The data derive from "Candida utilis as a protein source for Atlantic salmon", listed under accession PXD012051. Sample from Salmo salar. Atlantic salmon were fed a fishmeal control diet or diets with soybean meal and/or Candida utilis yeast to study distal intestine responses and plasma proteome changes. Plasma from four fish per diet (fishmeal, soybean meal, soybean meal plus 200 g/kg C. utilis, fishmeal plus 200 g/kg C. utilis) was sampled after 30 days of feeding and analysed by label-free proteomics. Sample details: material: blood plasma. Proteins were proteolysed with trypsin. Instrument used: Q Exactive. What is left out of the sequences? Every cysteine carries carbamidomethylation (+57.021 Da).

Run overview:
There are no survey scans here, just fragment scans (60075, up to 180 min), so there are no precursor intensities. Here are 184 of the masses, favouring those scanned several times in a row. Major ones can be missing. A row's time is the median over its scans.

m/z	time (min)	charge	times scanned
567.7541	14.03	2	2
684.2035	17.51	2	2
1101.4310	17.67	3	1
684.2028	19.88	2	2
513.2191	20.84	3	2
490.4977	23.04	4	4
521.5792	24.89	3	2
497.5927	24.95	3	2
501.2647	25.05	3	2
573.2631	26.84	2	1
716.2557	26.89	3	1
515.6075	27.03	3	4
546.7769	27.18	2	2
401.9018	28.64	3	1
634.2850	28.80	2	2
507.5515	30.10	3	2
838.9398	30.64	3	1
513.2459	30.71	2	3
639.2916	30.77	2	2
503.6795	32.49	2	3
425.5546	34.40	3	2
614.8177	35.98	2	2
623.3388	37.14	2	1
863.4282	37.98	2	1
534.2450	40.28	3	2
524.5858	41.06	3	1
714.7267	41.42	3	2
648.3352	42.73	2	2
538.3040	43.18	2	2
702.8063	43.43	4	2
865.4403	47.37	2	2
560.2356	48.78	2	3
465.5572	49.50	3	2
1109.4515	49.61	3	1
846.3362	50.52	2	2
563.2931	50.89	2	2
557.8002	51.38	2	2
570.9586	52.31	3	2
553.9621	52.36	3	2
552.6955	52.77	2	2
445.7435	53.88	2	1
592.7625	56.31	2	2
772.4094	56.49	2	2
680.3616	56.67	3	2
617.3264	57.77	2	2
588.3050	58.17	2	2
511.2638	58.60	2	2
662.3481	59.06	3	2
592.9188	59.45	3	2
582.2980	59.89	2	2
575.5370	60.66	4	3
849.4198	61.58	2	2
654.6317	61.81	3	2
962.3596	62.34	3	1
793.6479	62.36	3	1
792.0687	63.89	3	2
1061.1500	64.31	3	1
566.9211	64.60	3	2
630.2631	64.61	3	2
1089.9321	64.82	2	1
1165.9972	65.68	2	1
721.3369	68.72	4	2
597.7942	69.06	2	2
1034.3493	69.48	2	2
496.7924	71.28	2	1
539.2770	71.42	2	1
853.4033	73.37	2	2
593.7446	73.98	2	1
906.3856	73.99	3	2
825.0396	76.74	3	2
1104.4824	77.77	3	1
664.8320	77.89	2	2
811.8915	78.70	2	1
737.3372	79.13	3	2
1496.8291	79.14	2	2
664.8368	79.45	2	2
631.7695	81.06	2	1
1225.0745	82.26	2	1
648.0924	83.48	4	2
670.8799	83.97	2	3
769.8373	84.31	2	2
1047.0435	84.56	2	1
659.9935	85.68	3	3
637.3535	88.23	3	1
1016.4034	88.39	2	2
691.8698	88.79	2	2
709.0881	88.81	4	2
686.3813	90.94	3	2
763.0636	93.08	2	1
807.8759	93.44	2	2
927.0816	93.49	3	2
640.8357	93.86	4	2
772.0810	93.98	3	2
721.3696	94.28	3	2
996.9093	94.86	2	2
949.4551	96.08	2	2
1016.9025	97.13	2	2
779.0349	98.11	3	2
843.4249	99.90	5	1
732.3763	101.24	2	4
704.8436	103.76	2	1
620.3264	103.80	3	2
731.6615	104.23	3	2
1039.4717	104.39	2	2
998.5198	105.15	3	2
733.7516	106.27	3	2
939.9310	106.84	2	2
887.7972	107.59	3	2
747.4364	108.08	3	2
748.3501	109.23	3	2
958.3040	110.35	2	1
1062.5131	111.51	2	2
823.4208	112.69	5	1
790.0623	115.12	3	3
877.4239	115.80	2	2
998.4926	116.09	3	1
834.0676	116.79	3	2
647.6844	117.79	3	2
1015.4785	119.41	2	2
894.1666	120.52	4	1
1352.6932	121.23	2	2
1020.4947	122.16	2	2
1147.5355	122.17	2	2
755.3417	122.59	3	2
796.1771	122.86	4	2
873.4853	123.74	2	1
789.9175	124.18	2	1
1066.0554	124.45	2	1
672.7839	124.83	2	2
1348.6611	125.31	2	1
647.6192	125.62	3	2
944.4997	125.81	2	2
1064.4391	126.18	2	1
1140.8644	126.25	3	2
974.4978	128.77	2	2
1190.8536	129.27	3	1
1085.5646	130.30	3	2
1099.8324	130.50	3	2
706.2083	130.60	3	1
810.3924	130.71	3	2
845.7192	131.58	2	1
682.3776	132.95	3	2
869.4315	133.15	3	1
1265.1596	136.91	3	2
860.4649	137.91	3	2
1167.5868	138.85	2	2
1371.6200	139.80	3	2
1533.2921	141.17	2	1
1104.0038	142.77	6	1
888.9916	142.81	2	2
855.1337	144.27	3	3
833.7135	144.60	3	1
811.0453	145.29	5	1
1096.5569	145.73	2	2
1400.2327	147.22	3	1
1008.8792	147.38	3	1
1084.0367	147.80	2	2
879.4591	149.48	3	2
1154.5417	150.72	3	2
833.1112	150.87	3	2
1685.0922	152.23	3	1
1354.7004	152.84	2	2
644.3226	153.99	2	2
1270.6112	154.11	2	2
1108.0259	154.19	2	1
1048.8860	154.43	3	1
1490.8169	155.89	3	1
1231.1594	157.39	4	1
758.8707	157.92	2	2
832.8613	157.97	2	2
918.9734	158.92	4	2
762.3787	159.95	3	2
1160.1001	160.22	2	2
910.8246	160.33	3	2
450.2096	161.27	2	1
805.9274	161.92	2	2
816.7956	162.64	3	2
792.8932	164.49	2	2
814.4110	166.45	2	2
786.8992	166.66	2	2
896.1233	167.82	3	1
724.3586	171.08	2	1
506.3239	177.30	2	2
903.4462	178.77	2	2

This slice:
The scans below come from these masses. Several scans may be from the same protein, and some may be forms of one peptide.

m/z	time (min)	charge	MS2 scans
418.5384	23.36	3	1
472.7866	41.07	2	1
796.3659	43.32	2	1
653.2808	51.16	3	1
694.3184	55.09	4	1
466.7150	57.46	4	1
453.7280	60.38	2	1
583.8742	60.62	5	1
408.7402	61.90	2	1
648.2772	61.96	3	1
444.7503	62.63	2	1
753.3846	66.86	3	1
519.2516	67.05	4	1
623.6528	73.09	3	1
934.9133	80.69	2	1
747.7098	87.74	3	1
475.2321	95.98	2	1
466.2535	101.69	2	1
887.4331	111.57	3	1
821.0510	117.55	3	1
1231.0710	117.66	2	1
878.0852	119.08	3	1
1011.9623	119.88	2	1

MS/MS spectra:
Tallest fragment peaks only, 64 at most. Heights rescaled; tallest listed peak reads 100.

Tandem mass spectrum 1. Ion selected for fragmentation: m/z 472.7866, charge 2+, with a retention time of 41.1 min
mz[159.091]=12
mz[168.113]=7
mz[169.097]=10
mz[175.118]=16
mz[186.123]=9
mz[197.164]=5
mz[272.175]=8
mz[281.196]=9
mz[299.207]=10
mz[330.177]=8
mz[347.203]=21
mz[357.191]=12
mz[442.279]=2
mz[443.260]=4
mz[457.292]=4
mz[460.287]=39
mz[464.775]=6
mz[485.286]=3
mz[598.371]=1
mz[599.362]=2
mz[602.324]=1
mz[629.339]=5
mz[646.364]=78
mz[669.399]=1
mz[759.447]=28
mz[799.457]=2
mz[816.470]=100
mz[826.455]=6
Fragment annotation: 159.091 is Imm-W | 168.113 is b2-H2O | 169.097 is b2-NH3 | 175.118 is y1 | 186.123 is b2 | 281.196 is b3-H2O | 299.207 is b3 | 330.177 is y3-NH3 | 347.203 is y3 | 357.191 is internal GIW | 442.279 is y4-H2O | 443.260 is y4-NH3 | 457.292 is a4 | 460.287 is y4 | 485.286 is b4 | 598.371 is b5 | 629.339 is y5-NH3 | 646.364 is y5 | 759.447 is y6 | 816.470 is y7
Best candidate: KGIWLATR, probability 0.99
Protein: Cystein proteinase inhibitor protein salarin (salarin, Q70SU8)

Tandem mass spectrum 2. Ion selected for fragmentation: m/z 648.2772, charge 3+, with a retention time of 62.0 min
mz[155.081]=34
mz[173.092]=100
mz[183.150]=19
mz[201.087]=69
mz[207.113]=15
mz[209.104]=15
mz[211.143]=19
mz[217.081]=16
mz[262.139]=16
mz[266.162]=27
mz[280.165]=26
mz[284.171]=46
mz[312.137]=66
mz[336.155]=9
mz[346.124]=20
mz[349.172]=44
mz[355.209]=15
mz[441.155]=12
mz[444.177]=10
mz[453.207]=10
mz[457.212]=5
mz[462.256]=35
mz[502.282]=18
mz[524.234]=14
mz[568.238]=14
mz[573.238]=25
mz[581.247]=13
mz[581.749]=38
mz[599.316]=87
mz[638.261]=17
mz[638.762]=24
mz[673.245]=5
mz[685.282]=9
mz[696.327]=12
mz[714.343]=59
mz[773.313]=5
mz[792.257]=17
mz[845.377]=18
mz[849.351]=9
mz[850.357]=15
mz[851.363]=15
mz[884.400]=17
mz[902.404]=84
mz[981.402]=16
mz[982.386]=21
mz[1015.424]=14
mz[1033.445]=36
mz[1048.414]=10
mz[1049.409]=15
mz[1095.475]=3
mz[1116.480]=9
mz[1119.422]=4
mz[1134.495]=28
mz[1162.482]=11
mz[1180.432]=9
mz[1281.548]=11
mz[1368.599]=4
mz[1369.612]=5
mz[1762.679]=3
Fragment annotation: 173.092 is a2 | 201.087 is b2 | 217.081 is internal SE | 262.139 is y2 | 336.155 is internal SFT | 349.172 is y3 | 441.155 is internal GMN(deam)H | 453.207 is internal N(deam)HLS | 462.256 is y4 | 599.316 is y5 | 696.327 is y6-H2O | 714.343 is y6 | 845.377 is y7 | 884.400 is y8-H2O | 902.404 is y8 | 1015.424 is y9-H2O | 1033.445 is y9 | 1116.480 is y10-H2O | 1134.495 is y10 | 1281.548 is y11 | 1368.599 is y12 | 1369.612 is y12 13C
Best candidate: AETGSESFTMGMN(deam)HLSDK, probability 0.99
Protein: Cystein proteinase inhibitor protein salarin (salarin, Q70SU8)

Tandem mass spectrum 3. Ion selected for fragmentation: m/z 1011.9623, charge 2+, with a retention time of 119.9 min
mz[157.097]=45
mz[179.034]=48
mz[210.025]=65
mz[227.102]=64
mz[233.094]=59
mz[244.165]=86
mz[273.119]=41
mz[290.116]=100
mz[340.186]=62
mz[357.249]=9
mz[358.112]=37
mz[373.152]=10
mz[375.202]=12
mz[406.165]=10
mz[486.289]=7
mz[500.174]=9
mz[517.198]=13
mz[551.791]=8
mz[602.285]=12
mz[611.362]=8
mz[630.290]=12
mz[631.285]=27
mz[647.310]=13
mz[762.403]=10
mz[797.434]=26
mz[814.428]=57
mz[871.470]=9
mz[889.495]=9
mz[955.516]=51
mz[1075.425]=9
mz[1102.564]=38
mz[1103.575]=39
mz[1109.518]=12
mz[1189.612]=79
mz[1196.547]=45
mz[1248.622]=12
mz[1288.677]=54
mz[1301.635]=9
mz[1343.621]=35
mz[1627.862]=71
Fragment annotation: 233.094 is b2 | 244.165 is y2 | 290.116 is b3 | 340.186 is internal EIP | 357.249 is y3 | 486.289 is y4 | 762.403 is y6 | 1109.518 is y9 | 1196.547 is y10 | 1343.621 is y11
Best candidate: TMGINYFSDMTFEEIPK, probability 0.99
Protein: Cystein proteinase inhibitor protein salarin (salarin, Q70SU8)

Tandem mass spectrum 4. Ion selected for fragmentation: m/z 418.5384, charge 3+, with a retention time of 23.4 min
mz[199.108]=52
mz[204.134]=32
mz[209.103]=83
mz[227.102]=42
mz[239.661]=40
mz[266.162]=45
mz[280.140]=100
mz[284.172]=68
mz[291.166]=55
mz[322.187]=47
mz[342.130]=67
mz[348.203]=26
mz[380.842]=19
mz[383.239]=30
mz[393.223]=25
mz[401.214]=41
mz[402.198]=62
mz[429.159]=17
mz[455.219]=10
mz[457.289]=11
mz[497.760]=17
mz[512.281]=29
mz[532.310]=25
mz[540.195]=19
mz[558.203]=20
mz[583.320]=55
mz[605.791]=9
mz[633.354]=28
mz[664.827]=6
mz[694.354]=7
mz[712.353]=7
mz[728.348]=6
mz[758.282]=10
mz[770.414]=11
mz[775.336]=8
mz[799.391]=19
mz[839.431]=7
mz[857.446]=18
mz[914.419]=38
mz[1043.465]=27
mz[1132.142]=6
Fragment annotation: 266.162 is y2-H2O | 284.172 is y2 | 342.130 is internal PED | 380.842 is y10^3 | 383.239 is y3 | 429.159 is internal PEDS | 455.219 is b4 | 512.281 is y4 | 558.203 is internal PEDSE | 583.320 is y5 | 694.354 is y6-H2O | 712.353 is y6 | 799.391 is y7 | 914.419 is y8 | 1043.465 is y9
Best candidate: LPEDSEAEVHK, probability 0.99
Protein: Cystein proteinase inhibitor protein salarin (salarin, Q70SU8)

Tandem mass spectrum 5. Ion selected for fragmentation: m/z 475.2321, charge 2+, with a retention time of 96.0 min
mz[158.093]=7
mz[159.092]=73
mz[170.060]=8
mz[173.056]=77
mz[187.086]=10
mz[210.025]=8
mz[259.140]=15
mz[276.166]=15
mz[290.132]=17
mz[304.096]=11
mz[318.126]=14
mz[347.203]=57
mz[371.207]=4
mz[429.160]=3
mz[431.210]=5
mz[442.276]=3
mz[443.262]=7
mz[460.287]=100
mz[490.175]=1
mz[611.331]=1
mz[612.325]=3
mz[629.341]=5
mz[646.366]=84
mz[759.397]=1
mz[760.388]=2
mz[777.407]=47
Fragment annotation: 158.093 is y1-NH3 | 159.092 is Imm-W | 173.056 is b1 | 259.140 is y2-NH3 | 276.166 is y2 | 290.132 is internal MW-CO | 304.096 is b2 | 318.126 is internal MW | 347.203 is y3 | 371.207 is internal WLA | 431.210 is internal MWL | 442.276 is y4-H2O | 443.262 is y4-NH3 | 460.287 is y4 | 490.175 is b3 | 629.341 is y5-NH3 | 646.366 is y5 | 759.397 is y6-H2O | 777.407 is y6
Best candidate: (carb)-EMWLATR, probability 0.90
Protein: Cystein proteinase inhibitor protein salarin (salarin, Q70SU8)

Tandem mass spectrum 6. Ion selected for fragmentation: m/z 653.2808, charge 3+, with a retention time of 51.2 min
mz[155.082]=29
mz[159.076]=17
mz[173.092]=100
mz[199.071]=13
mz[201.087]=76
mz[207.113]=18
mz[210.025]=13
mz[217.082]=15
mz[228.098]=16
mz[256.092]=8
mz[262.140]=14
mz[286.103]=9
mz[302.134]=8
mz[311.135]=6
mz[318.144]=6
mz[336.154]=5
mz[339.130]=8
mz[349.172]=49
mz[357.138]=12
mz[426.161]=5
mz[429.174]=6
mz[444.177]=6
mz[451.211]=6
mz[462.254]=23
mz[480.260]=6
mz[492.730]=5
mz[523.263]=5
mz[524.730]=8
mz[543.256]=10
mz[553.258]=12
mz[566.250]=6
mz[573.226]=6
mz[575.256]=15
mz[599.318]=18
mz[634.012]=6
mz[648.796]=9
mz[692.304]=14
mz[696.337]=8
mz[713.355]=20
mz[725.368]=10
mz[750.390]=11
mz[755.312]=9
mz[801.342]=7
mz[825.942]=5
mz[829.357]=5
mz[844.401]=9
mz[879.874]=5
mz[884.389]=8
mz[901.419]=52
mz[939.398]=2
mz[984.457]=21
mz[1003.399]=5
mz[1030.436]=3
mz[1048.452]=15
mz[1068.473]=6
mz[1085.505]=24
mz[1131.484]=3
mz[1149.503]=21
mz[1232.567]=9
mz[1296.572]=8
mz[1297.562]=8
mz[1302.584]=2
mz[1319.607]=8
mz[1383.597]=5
Against scan 2, this peptide measures about 15.01 Da heavier. The peaks in common include that scan's b2, y2, y3, y4 and y5. Moved by the same mass: scan 2's y9 to 1048.452, y10 to 1149.503, y11 to 1296.572, y12 to 1383.597.
Fragment annotation: 159.076 is internal TG | 173.092 is a2 | 199.071 is internal SE-H2O | 201.087 is b2 | 217.082 is internal SE | 262.140 is y2 | 302.134 is b3 | 318.144 is internal SFT-H2O | 336.154 is internal SFT | 349.172 is y3 | 451.211 is y8^2 | 462.254 is y4 | 492.730 is y9-CH4SO^2 | 524.730 is y9^2 | 543.256 is y10-CH4SO^2 | 566.250 is y10-H2O^2 | 575.256 is y10^2 | 599.318 is y5 | 648.796 is y11^2 | 692.304 is y12^2 | 696.337 is y6-NH3 | 713.355 is y6 | 844.401 is y7 | 884.389 is y8-NH3 | 901.419 is y8 | 984.457 is y9-CH4SO | 1030.436 is y9-H2O | 1048.452 is y9 | 1085.505 is y10-CH4SO | 1131.484 is y10-H2O | 1149.503 is y10 | 1232.567 is y11-CH4SO | 1296.572 is y11 | 1319.607 is y12-CH4SO | 1383.597 is y12
Best candidate: AETGSESFTM(ox)GMNHLSDK, probability 0.99
Protein: Cystein proteinase inhibitor protein salarin (salarin, Q70SU8)

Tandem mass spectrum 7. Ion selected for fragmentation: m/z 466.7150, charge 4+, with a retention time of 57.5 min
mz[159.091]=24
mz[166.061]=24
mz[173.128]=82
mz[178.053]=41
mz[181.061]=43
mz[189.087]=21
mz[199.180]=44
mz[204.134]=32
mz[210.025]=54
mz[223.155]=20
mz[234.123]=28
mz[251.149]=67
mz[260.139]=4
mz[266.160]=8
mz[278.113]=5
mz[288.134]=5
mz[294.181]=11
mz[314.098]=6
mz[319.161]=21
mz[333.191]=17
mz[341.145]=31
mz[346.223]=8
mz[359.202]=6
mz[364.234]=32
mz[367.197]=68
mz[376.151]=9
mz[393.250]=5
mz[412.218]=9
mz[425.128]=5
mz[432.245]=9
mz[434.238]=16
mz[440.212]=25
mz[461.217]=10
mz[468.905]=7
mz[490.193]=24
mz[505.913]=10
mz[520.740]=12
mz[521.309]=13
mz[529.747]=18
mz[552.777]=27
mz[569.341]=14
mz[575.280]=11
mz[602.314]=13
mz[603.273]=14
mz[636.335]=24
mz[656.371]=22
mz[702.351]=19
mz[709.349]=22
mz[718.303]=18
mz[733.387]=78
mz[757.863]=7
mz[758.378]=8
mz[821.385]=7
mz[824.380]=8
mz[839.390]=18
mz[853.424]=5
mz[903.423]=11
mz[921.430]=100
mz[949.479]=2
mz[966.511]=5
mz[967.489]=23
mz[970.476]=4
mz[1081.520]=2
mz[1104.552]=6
Fragment annotation: 159.091 is Imm-W | 314.098 is b3-H2O | 333.191 is y2 | 434.238 is y3 | 552.777 is y8^2 | 602.314 is y9^2 | 702.351 is y11^2 | 757.863 is y12-H2O^2 | 821.385 is y6-H2O | 839.390 is y6 | 949.479 is y7-H2O | 967.489 is y7 | 1104.552 is y8
Best candidate: EDSEAEVHKEFETWK, probability 0.90
Protein: Cystein proteinase inhibitor protein salarin (salarin, Q70SU8)

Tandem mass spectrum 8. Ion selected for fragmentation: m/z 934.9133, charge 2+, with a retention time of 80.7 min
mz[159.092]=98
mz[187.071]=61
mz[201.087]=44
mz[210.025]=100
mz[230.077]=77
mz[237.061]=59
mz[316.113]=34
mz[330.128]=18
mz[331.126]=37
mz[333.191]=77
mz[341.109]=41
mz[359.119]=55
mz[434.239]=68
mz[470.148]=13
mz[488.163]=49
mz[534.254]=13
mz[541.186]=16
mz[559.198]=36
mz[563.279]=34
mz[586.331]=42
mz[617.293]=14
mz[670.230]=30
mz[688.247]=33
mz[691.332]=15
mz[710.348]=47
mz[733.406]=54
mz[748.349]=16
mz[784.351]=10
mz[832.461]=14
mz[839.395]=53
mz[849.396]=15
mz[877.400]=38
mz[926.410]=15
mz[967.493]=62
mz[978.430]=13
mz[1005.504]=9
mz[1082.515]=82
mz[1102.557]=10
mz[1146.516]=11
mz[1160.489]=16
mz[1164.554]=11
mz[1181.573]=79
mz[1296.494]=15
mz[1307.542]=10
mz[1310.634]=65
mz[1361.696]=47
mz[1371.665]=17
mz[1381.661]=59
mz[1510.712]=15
Fragment annotation: 159.092 is Imm-W | 187.071 is internal GE | 201.087 is internal EA | 230.077 is b3 | 316.113 is internal GEE | 330.128 is internal EEA | 331.126 is a4 | 333.191 is y2 | 341.109 is b4-H2O | 359.119 is b4 | 434.239 is y3 | 470.148 is b5-H2O | 488.163 is b5 | 534.254 is internal KEFE | 541.186 is b6-H2O | 559.198 is b6 | 563.279 is y4 | 670.230 is b7-H2O | 688.247 is b7 | 691.332 is y11^2 | 710.348 is y5 | 839.395 is y6 | 877.400 is y15^2 | 926.410 is p-NH3^2 | 967.493 is y7 | 1082.515 is y8 | 1164.554 is y9-NH3 | 1181.573 is y9 | 1310.634 is y10 | 1381.661 is y11 | 1510.712 is y12
Best candidate: DGGEEAEVDKEFETWK, probability 0.99
Protein: Cystein proteinase inhibitor protein salarin (salarin, Q70SU8)

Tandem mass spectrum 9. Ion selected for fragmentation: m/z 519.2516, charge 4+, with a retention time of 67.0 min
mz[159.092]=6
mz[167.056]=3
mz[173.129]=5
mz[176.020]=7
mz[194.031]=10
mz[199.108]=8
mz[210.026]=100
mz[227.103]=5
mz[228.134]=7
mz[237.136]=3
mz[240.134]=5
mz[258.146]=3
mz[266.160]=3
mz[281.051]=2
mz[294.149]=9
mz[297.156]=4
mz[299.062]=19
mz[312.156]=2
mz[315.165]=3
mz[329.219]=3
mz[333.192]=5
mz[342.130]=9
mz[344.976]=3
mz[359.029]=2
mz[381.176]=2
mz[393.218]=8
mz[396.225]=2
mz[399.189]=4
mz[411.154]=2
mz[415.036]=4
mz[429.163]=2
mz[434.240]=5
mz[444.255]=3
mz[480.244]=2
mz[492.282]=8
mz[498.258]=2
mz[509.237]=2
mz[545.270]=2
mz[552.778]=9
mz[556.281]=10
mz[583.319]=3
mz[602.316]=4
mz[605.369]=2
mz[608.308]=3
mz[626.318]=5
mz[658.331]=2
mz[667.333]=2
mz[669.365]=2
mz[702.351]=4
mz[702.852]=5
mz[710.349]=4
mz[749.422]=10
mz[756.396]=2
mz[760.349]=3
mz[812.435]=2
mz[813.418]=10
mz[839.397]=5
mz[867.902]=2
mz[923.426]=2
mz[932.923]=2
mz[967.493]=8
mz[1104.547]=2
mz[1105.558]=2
Against scan 7, the neutral mass is about 210.15 Da heavier. Shared peaks include that scan's y2, y3, y6, y7, y8, y8^2, y9^2 and y11^2.
Fragment annotation: 159.092 is Imm-W | 333.192 is y2 | 434.240 is y3 | 545.270 is y4-H2O | 552.778 is y8^2 | 602.316 is y9^2 | 702.351 is y11^2 | 702.852 is y11^2 13C | 710.349 is y5 | 839.397 is y6 | 867.902 is y14^2 | 923.426 is y15-H2O^2 | 967.493 is y7 | 1104.547 is y8 | 1105.558 is y8 13C
Best candidate: LPEDSEAEVHKEFETWK, probability 0.99
Protein: Cystein proteinase inhibitor protein salarin (salarin, Q70SU8)

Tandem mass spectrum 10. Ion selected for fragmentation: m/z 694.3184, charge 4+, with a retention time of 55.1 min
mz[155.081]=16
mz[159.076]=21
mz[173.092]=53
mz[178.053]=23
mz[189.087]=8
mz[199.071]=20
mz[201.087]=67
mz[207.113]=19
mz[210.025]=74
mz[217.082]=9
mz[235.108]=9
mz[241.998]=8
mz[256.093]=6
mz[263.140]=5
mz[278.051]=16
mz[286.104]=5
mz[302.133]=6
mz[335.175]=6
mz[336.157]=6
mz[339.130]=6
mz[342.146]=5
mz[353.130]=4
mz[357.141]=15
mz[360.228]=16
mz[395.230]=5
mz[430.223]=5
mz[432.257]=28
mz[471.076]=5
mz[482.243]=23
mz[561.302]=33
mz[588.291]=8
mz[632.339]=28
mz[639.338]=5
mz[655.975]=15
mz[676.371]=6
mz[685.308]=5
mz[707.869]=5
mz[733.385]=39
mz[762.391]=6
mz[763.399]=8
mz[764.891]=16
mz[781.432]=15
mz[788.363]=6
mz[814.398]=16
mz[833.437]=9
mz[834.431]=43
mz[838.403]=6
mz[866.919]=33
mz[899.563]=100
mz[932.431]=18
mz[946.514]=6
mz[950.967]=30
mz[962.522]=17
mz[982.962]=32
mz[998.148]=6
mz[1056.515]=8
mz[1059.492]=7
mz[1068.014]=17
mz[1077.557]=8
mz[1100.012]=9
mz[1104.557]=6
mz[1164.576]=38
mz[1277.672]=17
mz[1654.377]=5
Fragment annotation: 159.076 is internal TG | 173.092 is a2 | 189.087 is internal SE-CO | 199.071 is internal SE-H2O | 201.087 is b2 | 207.113 is internal SF-CO | 217.082 is internal SE | 235.108 is internal SF | 302.133 is b3 | 336.157 is internal SFT | 432.257 is y4 | 561.302 is y5 | 632.339 is y6 | 639.338 is y12^2 | 707.869 is y13^2 | 733.385 is y7 | 764.891 is y14^2 | 834.431 is y8 | 838.403 is y15^2 | 866.919 is y16^2 | 932.431 is y17^2 | 950.967 is y18-CH4SO^2 | 962.522 is y9 | 982.962 is y18^2 | 1068.014 is y20-CH4SO^2 | 1077.557 is y10 | 1100.012 is y20^2 | 1164.576 is y11 | 1277.672 is y12
Best candidate: AETGSESFTMGM(ox)NHLSDKTTAEVTGR with an M+1 precursor, probability 0.98
Protein: Cystein proteinase inhibitor protein salarin (salarin, Q70SU8)

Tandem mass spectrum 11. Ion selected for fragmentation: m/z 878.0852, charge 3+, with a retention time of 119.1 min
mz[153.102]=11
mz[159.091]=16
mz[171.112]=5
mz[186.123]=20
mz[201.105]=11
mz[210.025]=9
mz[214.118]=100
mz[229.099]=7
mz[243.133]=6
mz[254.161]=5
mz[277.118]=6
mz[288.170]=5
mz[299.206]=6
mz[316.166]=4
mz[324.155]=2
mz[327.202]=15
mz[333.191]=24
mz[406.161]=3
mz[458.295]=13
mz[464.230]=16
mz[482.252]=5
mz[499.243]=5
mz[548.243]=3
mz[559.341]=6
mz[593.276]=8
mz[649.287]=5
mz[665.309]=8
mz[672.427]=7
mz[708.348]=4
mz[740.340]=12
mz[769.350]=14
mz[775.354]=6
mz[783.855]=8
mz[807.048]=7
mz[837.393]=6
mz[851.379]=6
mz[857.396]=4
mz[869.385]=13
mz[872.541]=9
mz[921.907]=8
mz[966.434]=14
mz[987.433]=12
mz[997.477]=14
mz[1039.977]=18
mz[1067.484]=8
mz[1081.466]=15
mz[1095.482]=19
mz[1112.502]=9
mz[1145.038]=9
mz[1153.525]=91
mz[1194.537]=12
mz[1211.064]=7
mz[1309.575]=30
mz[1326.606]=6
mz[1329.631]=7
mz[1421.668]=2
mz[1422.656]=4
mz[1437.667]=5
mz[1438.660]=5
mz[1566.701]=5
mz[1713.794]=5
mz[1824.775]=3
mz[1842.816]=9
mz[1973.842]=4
Fragment annotation: 159.091 is Imm-W | 186.123 is a2 | 201.105 is internal PM-CO | 214.118 is b2 | 229.099 is internal PM | 254.161 is internal PR | 277.118 is internal EF | 299.206 is a3 | 316.166 is y2-NH3 | 327.202 is b3 | 333.191 is y2 | 406.161 is internal EFE | 464.230 is y3 | 482.252 is internal PMPR | 499.243 is y7^2 | 548.243 is y8-NH3^2 | 593.276 is y4 | 708.348 is internal PMPRPE | 740.340 is y5 | 769.350 is y18^3 | 807.048 is y19^3 | 851.379 is y6-H2O | 869.385 is y6 | 997.477 is y7 | 1095.482 is y8-NH3 | 1112.502 is y8 | 1153.525 is y18^2 | 1194.537 is y9-NH3 | 1421.668 is b12
Best candidate: (carb)-GLLPMPRPEEEEVDKEFEMWK, probability 0.90
Protein: Cystein proteinase inhibitor protein salarin (salarin, Q70SU8)

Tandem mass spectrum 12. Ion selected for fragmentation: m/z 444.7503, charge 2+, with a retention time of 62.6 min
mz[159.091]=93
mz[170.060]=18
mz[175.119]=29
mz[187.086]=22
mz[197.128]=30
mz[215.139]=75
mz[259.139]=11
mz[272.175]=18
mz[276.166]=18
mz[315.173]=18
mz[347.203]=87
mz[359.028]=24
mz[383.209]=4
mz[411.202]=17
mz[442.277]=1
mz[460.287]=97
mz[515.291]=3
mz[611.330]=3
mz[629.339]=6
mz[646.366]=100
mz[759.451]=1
Fragment annotation: 159.091 is Imm-W | 175.119 is y1 | 215.139 is a2 | 259.139 is y2-NH3 | 276.166 is y2 | 315.173 is y5-NH3^2 | 347.203 is y3 | 411.202 is b3-H2O | 442.277 is y4-H2O | 460.287 is y4 | 629.339 is y5-NH3 | 646.366 is y5 | 759.451 is y6
Best candidate: EIWLATR, probability 0.99
Protein: Cystein proteinase inhibitor protein salarin (salarin, Q70SU8)

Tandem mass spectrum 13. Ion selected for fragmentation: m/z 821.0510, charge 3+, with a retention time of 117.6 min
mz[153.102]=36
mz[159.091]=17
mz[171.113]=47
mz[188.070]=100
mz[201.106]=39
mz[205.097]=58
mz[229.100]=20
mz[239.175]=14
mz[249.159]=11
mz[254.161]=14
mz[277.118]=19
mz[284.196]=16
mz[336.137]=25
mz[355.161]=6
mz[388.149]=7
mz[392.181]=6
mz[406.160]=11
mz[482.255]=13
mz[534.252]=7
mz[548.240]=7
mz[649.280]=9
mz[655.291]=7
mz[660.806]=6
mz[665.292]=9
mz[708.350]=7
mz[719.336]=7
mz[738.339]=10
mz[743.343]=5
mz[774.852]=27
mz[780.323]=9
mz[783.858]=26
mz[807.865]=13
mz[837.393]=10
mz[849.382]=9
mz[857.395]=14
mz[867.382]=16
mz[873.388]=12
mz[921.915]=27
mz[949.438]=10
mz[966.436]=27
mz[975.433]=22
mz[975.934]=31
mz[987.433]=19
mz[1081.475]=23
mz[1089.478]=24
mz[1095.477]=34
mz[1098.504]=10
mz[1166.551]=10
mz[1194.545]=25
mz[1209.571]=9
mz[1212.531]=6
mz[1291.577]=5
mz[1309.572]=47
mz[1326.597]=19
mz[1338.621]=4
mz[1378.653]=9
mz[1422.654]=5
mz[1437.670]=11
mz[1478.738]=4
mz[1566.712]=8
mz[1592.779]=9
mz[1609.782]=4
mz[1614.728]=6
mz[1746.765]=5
Fragment annotation: 153.102 is b2-H2O | 159.091 is Imm-W | 171.113 is b2 | 205.097 is y1 | 284.196 is b3 | 336.137 is y2 | 388.149 is internal EFE-H2O | 406.160 is internal EFE | 482.255 is internal PMPR | 534.252 is internal KEFE | 708.350 is internal PMPRPE | 738.339 is internal PRPEEE | 966.436 is y15-H2O^2 | 975.433 is y15^2 | 975.934 is y15^2 13C | 1089.478 is y17^2 | 1212.531 is y9 | 1378.653 is b12
Best candidate: GLLPMPRPEEEEVDKEFEMW, probability 0.90
Protein: Cystein proteinase inhibitor protein salarin (salarin, Q70SU8)

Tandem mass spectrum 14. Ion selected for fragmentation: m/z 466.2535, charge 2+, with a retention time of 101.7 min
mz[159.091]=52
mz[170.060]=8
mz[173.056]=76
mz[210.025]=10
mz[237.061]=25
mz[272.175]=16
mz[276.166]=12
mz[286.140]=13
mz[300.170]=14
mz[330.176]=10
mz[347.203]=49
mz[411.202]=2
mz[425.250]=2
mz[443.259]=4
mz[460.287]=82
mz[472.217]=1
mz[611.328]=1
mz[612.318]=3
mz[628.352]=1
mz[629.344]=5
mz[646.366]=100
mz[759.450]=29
Against scan 12, the neutral mass is about 43.01 Da heavier. Shared peaks include that scan's y2, y3, y4, y5 and y6.
Fragment annotation: 159.091 is Imm-W | 173.056 is b1 | 272.175 is internal IW-CO | 276.166 is y2 | 286.140 is b2 | 300.170 is internal IW | 330.176 is y3-NH3 | 347.203 is y3 | 443.259 is y4-NH3 | 460.287 is y4 | 472.217 is b3 | 628.352 is y5-H2O | 629.344 is y5-NH3 | 646.366 is y5 | 759.450 is y6
Best candidate: (carb)-EIWLATR, probability 0.90
Protein: Cystein proteinase inhibitor protein salarin (salarin, Q70SU8)

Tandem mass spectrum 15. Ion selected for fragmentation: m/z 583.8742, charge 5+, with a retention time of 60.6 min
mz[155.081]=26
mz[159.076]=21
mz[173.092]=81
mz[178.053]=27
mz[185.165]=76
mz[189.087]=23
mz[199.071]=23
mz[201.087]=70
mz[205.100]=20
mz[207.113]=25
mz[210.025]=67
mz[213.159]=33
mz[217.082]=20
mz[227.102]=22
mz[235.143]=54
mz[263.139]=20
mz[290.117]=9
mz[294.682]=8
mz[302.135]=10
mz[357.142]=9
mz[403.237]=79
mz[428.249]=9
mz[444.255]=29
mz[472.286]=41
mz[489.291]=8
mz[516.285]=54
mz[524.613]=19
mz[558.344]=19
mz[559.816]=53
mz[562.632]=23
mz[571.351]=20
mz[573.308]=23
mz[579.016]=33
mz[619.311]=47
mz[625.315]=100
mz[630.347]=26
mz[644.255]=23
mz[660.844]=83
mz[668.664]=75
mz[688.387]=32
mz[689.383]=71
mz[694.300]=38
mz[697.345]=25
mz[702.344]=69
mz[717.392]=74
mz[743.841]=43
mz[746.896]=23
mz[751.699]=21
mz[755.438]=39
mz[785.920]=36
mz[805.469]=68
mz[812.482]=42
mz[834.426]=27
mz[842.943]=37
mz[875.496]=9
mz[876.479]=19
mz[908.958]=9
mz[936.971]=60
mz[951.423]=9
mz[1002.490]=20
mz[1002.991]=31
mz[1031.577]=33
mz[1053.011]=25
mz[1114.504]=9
Fragment annotation: 173.092 is a2 | 201.087 is b2 | 290.117 is internal TMG | 294.682 is y5^2 | 302.135 is b3 | 489.291 is y4 | 559.816 is y10^2 | 644.255 is b7-H2O | 660.844 is y12^2 | 668.664 is y18^3 | 702.344 is y19^3 | 717.392 is y6 | 785.920 is y14^2 | 834.426 is y15-NH3^2 | 842.943 is y15^2 | 936.971 is y17^2 | 1002.490 is y18^2 | 1002.991 is y18^2 13C | 1053.011 is y19^2
Best candidate: AETGSESFTMGMNHLSDKTTAEVTGRR with an M+2 precursor, probability 0.90
Protein: Cystein proteinase inhibitor protein salarin (salarin, Q70SU8)

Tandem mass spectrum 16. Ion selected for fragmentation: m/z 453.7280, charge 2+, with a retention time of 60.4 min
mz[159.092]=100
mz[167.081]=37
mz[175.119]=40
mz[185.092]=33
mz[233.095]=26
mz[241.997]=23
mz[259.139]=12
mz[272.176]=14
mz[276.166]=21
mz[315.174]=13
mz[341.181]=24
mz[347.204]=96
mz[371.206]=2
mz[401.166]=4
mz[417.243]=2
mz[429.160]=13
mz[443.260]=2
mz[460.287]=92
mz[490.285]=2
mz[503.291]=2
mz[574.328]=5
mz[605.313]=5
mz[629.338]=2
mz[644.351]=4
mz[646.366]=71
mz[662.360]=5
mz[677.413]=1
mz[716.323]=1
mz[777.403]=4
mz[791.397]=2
Against scan 5, this peptide measures about 43.01 Da lighter. The peaks in common include scan 5's y2, y3, y4, y5 and y6.
Fragment annotation: 159.092 is Imm-W | 175.119 is y1 | 233.095 is a2 | 259.139 is y2-NH3 | 276.166 is y2 | 315.174 is y5-NH3^2 | 347.204 is y3 | 371.206 is internal WLA | 429.160 is b3-H2O | 443.260 is y4-NH3 | 460.287 is y4 | 629.338 is y5-NH3 | 646.366 is y5 | 777.403 is y6
Best candidate: EMWLATR, probability 0.99
Protein: Cystein proteinase inhibitor protein salarin (salarin, Q70SU8)

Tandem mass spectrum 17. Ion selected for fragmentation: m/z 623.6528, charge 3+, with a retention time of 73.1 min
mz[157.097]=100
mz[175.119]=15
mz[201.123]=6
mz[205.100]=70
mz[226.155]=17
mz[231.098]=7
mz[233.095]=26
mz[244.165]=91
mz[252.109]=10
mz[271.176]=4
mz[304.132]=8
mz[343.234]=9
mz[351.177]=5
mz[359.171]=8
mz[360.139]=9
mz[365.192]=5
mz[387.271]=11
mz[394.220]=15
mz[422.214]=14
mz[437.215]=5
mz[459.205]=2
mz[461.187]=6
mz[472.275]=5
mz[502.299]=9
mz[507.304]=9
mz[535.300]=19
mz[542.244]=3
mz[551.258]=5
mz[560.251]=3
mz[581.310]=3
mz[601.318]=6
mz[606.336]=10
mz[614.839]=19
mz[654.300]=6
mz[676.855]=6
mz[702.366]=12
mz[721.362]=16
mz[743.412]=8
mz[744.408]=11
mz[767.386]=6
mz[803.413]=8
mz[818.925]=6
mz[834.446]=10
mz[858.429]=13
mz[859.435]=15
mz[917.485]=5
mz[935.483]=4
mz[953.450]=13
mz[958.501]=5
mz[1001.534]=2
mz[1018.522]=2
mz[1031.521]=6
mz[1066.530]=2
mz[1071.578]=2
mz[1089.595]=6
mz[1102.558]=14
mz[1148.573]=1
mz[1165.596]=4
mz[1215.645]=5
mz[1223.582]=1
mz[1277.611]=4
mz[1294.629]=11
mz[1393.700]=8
Fragment annotation: 205.100 is a2 | 226.155 is y2-H2O | 231.098 is internal TE | 233.095 is b2 | 244.165 is y2 | 252.109 is internal NH | 304.132 is b3 | 343.234 is y3 | 351.177 is internal VNH | 360.139 is internal TEE | 365.192 is internal NHL | 422.214 is internal AVNH | 437.215 is internal HLAD | 459.205 is internal TEEV | 461.187 is internal TTEE | 472.275 is y4 | 601.318 is y5 | 654.300 is b6 | 676.855 is y12^2 | 702.366 is y6 | 767.386 is b7 | 803.413 is y7 | 818.925 is y15^2 | 953.450 is b9 | 1031.521 is y9 | 1066.530 is b10 | 1102.558 is y10 | 1215.645 is y11
Best candidate: TMAVNHLADLTTEEVPK, probability 0.99
Protein: Cystein proteinase inhibitor protein salarin (salarin, Q70SU8)

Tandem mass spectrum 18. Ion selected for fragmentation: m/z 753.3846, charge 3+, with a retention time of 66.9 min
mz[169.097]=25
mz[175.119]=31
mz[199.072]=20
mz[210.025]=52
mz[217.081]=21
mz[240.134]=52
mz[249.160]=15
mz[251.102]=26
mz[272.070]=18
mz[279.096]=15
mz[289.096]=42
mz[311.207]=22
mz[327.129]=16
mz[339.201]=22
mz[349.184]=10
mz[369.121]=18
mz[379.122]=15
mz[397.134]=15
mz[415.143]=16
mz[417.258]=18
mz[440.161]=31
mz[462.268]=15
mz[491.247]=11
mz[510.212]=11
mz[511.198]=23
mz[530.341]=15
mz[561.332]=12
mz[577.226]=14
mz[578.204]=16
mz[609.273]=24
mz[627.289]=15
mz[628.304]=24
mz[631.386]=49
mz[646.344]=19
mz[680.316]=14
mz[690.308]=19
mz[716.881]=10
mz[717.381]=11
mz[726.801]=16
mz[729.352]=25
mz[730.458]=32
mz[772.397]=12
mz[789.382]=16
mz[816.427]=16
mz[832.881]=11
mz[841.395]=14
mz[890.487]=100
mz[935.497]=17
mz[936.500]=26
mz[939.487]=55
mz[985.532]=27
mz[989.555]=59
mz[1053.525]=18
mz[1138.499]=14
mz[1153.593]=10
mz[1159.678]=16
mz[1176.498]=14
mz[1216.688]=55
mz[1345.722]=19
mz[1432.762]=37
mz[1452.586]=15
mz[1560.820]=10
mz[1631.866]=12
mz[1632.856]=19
Fragment annotation: 169.097 is internal PA | 175.119 is y1 | 199.072 is internal SE-H2O | 217.081 is internal SE | 240.134 is internal PAA | 272.070 is b2-NH3 | 289.096 is b2 | 339.201 is internal PAAV | 369.121 is b3-NH3 | 417.258 is y3 | 440.161 is b4-NH3 | 510.212 is b5-H2O | 511.198 is b5-NH3 | 530.341 is y4 | 609.273 is b6-H2O | 627.289 is b6 | 631.386 is y5 | 680.316 is b7-H2O | 716.881 is y13^2 | 717.381 is y13^2 13C | 730.458 is y6 | 772.397 is y14-NH3^2 | 816.427 is y15^2 | 890.487 is y7 | 985.532 is y19^2 | 989.555 is y8 | 1138.499 is b12-H2O | 1159.678 is y10 | 1216.688 is y11 | 1345.722 is y12 | 1432.762 is y13 | 1560.820 is y14 | 1631.866 is y15 | 1632.856 is y15 13C
Best candidate: QCPAAVAQSEGGLVCVTINKR, probability 0.99
Protein: Uncharacterized protein si:ch1073-126c3.2 (si:ch1073-126c3.2, A0A1S3SDM0)

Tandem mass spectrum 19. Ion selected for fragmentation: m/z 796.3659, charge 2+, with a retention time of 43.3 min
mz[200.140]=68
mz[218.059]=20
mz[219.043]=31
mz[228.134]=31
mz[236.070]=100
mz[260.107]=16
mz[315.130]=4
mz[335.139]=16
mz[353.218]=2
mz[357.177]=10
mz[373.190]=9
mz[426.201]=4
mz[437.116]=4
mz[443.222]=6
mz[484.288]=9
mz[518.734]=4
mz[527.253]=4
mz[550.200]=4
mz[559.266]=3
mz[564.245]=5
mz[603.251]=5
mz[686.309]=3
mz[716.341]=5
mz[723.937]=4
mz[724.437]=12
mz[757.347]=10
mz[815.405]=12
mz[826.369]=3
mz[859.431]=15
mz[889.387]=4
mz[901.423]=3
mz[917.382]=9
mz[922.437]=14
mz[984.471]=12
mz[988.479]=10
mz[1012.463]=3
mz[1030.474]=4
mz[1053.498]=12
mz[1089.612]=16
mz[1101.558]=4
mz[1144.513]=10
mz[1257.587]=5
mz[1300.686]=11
Fragment annotation: 200.140 is a2 | 218.059 is y2-H2O | 228.134 is b2 | 236.070 is y2 | 260.107 is internal VC | 315.130 is internal EGQ | 335.139 is y3 | 357.177 is b3 | 373.190 is internal CLV | 443.222 is internal EGQK | 564.245 is b10-NH3^2 | 984.471 is b9 | 1144.513 is b10 | 1257.587 is b11
Best candidate: NIEGQKENACLVCG, probability 0.90
Protein: Uncharacterized protein si:ch1073-126c3.2 (si:ch1073-126c3.2, A0A1S3SDM0)

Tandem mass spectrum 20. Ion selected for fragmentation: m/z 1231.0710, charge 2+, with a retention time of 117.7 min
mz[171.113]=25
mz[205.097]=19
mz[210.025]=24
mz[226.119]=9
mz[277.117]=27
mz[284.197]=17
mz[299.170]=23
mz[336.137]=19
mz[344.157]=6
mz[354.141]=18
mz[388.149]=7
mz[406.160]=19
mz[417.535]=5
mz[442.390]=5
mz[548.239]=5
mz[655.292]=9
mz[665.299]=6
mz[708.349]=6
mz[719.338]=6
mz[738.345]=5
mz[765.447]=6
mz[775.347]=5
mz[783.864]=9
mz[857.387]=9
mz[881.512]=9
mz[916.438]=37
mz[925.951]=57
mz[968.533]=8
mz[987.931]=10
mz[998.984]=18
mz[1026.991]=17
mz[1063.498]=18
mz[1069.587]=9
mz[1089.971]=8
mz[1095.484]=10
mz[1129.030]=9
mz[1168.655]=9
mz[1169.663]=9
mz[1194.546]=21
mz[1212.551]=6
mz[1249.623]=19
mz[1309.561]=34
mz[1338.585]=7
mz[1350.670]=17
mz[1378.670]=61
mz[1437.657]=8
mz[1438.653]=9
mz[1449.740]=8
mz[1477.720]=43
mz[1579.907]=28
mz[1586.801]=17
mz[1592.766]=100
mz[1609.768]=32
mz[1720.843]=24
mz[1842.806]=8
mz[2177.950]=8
The same neutral mass as scan 13, at another charge and at about the same time. Shared peaks include scan 13's b2, b3, b12, y1 and y2.
Fragment annotation: 171.113 is b2 | 205.097 is y1 | 277.117 is internal EF | 284.197 is b3 | 336.137 is y2 | 388.149 is internal EFE-H2O | 406.160 is internal EFE | 708.349 is internal PMPRPE | 738.345 is internal PRPEEE | 765.447 is b7 | 916.438 is b16-H2O^2 | 998.984 is b17^2 | 1063.498 is b18^2 | 1129.030 is b19^2 | 1249.623 is b11 | 1350.670 is a12 | 1378.670 is b12 | 1449.740 is a13 | 1477.720 is b13 | 1592.766 is b14 | 1720.843 is b15 | 2177.950 is y17
Best candidate: GLLPMPRPEEEEVDKEFEMW, probability 0.99
Protein: Cystein proteinase inhibitor protein salarin (salarin, Q70SU8)

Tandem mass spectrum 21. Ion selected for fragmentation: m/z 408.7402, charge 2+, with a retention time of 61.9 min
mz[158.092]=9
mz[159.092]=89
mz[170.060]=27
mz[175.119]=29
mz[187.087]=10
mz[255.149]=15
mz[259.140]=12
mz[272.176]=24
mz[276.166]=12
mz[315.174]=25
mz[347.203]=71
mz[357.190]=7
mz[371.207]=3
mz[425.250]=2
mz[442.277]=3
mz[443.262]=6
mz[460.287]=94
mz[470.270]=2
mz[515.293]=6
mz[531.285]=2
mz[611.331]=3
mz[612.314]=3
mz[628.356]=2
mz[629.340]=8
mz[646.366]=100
Against scan 1, this peptide measures about 128.09 Da lighter. Recurring here: that scan's y1, y3, y4 and y5. Moved by the same mass: scan 1's b4 to 357.190 (b3 here), b5 to 470.270 (b4 here).
Fragment annotation: 158.092 is y1-NH3 | 159.092 is Imm-W | 175.119 is y1 | 259.140 is y2-NH3 | 276.166 is y2 | 315.174 is y5-NH3^2 | 347.203 is y3 | 357.190 is b3 | 371.207 is internal WLA | 442.277 is y4-H2O | 443.262 is y4-NH3 | 460.287 is y4 | 470.270 is b4 | 628.356 is y5-H2O | 629.340 is y5-NH3 | 646.366 is y5
Best candidate: GIWLATR, probability 0.99
Protein: Cystein proteinase inhibitor protein salarin (salarin, Q70SU8)

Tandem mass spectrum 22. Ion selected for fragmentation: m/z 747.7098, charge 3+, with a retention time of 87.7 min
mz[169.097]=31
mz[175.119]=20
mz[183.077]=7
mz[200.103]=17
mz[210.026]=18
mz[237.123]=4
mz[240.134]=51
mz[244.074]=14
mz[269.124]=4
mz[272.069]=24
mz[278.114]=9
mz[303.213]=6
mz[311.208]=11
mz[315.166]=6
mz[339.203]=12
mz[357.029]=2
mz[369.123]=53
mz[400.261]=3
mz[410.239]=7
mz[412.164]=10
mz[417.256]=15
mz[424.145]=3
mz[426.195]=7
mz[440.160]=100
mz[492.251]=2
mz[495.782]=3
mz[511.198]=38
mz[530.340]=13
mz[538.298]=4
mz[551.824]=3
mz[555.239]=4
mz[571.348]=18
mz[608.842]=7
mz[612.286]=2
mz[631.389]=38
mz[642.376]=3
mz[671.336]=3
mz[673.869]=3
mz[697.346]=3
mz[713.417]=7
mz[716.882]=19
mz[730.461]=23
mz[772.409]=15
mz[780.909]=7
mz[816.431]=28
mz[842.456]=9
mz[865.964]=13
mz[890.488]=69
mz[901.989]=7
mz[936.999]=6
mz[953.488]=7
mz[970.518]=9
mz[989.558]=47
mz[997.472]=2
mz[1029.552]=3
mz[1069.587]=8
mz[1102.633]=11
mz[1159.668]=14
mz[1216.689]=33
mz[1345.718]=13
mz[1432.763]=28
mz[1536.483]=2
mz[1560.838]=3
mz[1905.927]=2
Relative to scan 18, the neutral mass is about 17.02 Da lighter. Recurring here: scan 18's y8, y10, y11, y12, y13, y13^2, y14 and y15^2. Moved by the same mass: that scan's b2 to 272.069.
Fragment annotation: 169.097 is internal PA | 175.119 is y1 | 200.103 is internal AQ | 240.134 is internal PAA | 244.074 is a2 | 272.069 is b2 | 303.213 is y2 | 339.203 is internal PAAV | 369.123 is b3 | 410.239 is internal PAAVA | 412.164 is a4 | 417.256 is y3 | 440.160 is b4 | 511.198 is b5 | 530.340 is y4 | 538.298 is internal PAAVAQ | 551.824 is y9^2 | 608.842 is y11^2 | 631.389 is y5 | 716.882 is y13^2 | 730.461 is y6 | 772.409 is y14-NH3^2 | 780.909 is y14^2 | 816.431 is y15^2 | 865.964 is y16^2 | 890.488 is y7 | 936.999 is y18^2 | 989.558 is y8 | 1102.633 is y9 | 1159.668 is y10 | 1216.689 is y11 | 1345.718 is y12 | 1432.763 is y13 | 1560.838 is y14
Best candidate: (pyro)-QCPAAVAQSEGGLVCVTINKR, probability 0.99
Protein: Uncharacterized protein si:ch1073-126c3.2 (si:ch1073-126c3.2, A0A1S3SDM0)

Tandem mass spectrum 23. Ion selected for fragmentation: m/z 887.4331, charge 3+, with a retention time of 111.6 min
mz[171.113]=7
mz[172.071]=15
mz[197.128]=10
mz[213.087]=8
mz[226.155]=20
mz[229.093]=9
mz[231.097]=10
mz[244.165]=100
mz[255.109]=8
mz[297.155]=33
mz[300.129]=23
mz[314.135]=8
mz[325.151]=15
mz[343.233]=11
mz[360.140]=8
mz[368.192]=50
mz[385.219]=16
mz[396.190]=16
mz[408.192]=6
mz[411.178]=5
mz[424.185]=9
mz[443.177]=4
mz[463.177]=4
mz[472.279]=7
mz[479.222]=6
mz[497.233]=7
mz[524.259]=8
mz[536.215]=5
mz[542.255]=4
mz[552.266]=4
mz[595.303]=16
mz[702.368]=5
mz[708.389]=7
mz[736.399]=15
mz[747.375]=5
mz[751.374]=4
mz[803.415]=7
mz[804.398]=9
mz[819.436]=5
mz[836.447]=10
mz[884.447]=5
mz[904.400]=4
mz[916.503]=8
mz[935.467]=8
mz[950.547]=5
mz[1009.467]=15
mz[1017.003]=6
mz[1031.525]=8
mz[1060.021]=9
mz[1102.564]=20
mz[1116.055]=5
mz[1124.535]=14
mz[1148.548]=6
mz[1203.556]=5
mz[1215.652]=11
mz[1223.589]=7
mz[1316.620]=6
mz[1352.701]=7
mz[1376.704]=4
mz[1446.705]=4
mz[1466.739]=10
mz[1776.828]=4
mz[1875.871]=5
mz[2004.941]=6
Relative to scan 17, the neutral mass is about 791.34 Da heavier. Recurring here: scan 17's y2, y3, y4, y6, y7, y9, y10 and y11.
Fragment annotation: 226.155 is y2-H2O | 229.093 is internal GNG | 244.165 is y2 | 300.129 is b4 | 343.233 is y3 | 360.140 is internal TEE | 396.190 is b5-NH3 | 472.279 is y4 | 542.255 is b6 | 702.368 is y6 | 803.415 is y7 | 884.447 is y16^2 | 916.503 is y8 | 1031.525 is y9 | 1060.021 is y19^2 | 1102.564 is y10 | 1124.535 is y20^2 | 1215.652 is y11 | 1352.701 is y12 | 1466.739 is y13
Best candidate: AGNGLESYTMAVNHLADLTTEEVPK, probability 0.99
Protein: Cystein proteinase inhibitor protein salarin (salarin, Q70SU8)

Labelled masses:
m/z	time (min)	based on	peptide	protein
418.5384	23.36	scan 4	LPEDSEAEVHK	salarin
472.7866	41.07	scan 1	KGIWLATR	salarin
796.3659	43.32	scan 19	NIEGQKENACLVCG	Uncharacterized protein si:ch1073-126c3.2 (A0A1S3SDM0)
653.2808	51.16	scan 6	AETGSESFTM(ox)GMNHLSDK	salarin
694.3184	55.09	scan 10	AETGSESFTMGM(ox)NHLSDKTTAEVTGR with an M+1 precursor	salarin
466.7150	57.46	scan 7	EDSEAEVHKEFETWK	salarin
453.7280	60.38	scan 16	EMWLATR	salarin
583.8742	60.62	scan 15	AETGSESFTMGMNHLSDKTTAEVTGRR with an M+2 precursor	salarin
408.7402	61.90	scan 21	GIWLATR	salarin
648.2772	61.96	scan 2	AETGSESFTMGMN(deam)HLSDK	salarin
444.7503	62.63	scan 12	EIWLATR	salarin
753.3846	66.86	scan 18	QCPAAVAQSEGGLVCVTINKR	Uncharacterized protein si:ch1073-126c3.2 (A0A1S3SDM0)
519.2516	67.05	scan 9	LPEDSEAEVHKEFETWK	salarin
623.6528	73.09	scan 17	TMAVNHLADLTTEEVPK	salarin
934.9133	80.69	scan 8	DGGEEAEVDKEFETWK	salarin
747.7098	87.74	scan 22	(pyro)-QCPAAVAQSEGGLVCVTINKR	Uncharacterized protein si:ch1073-126c3.2 (A0A1S3SDM0)
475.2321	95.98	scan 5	(carb)-EMWLATR	salarin
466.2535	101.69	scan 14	(carb)-EIWLATR	salarin
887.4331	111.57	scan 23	AGNGLESYTMAVNHLADLTTEEVPK	salarin
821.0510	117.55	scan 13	GLLPMPRPEEEEVDKEFEMW	salarin
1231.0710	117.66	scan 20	GLLPMPRPEEEEVDKEFEMW	salarin
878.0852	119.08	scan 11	(carb)-GLLPMPRPEEEEVDKEFEMWK	salarin
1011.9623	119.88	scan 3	TMGINYFSDMTFEEIPK	salarin

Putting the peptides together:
- Scans 1, 2, 3, 4, 5, 6, 7, 8, 9, 10, 11, 12, 13, 14, 15, 16, 17, 20, 21 and 23: 16 peptides of Cystein proteinase inhibitor protein salarin (salarin, Q70SU8). These scans cover residues 22-38, 56-62, 72-117, 135-141, 159-175, 186-201, 218-225 and 235-261 of its 342 residues.
- Scans 18, 19 and 22: 2 peptides of Uncharacterized protein si:ch1073-126c3.2 (si:ch1073-126c3.2, A0A1S3SDM0). These scans cover residues 97-117 and 207-220 of its 220 residues.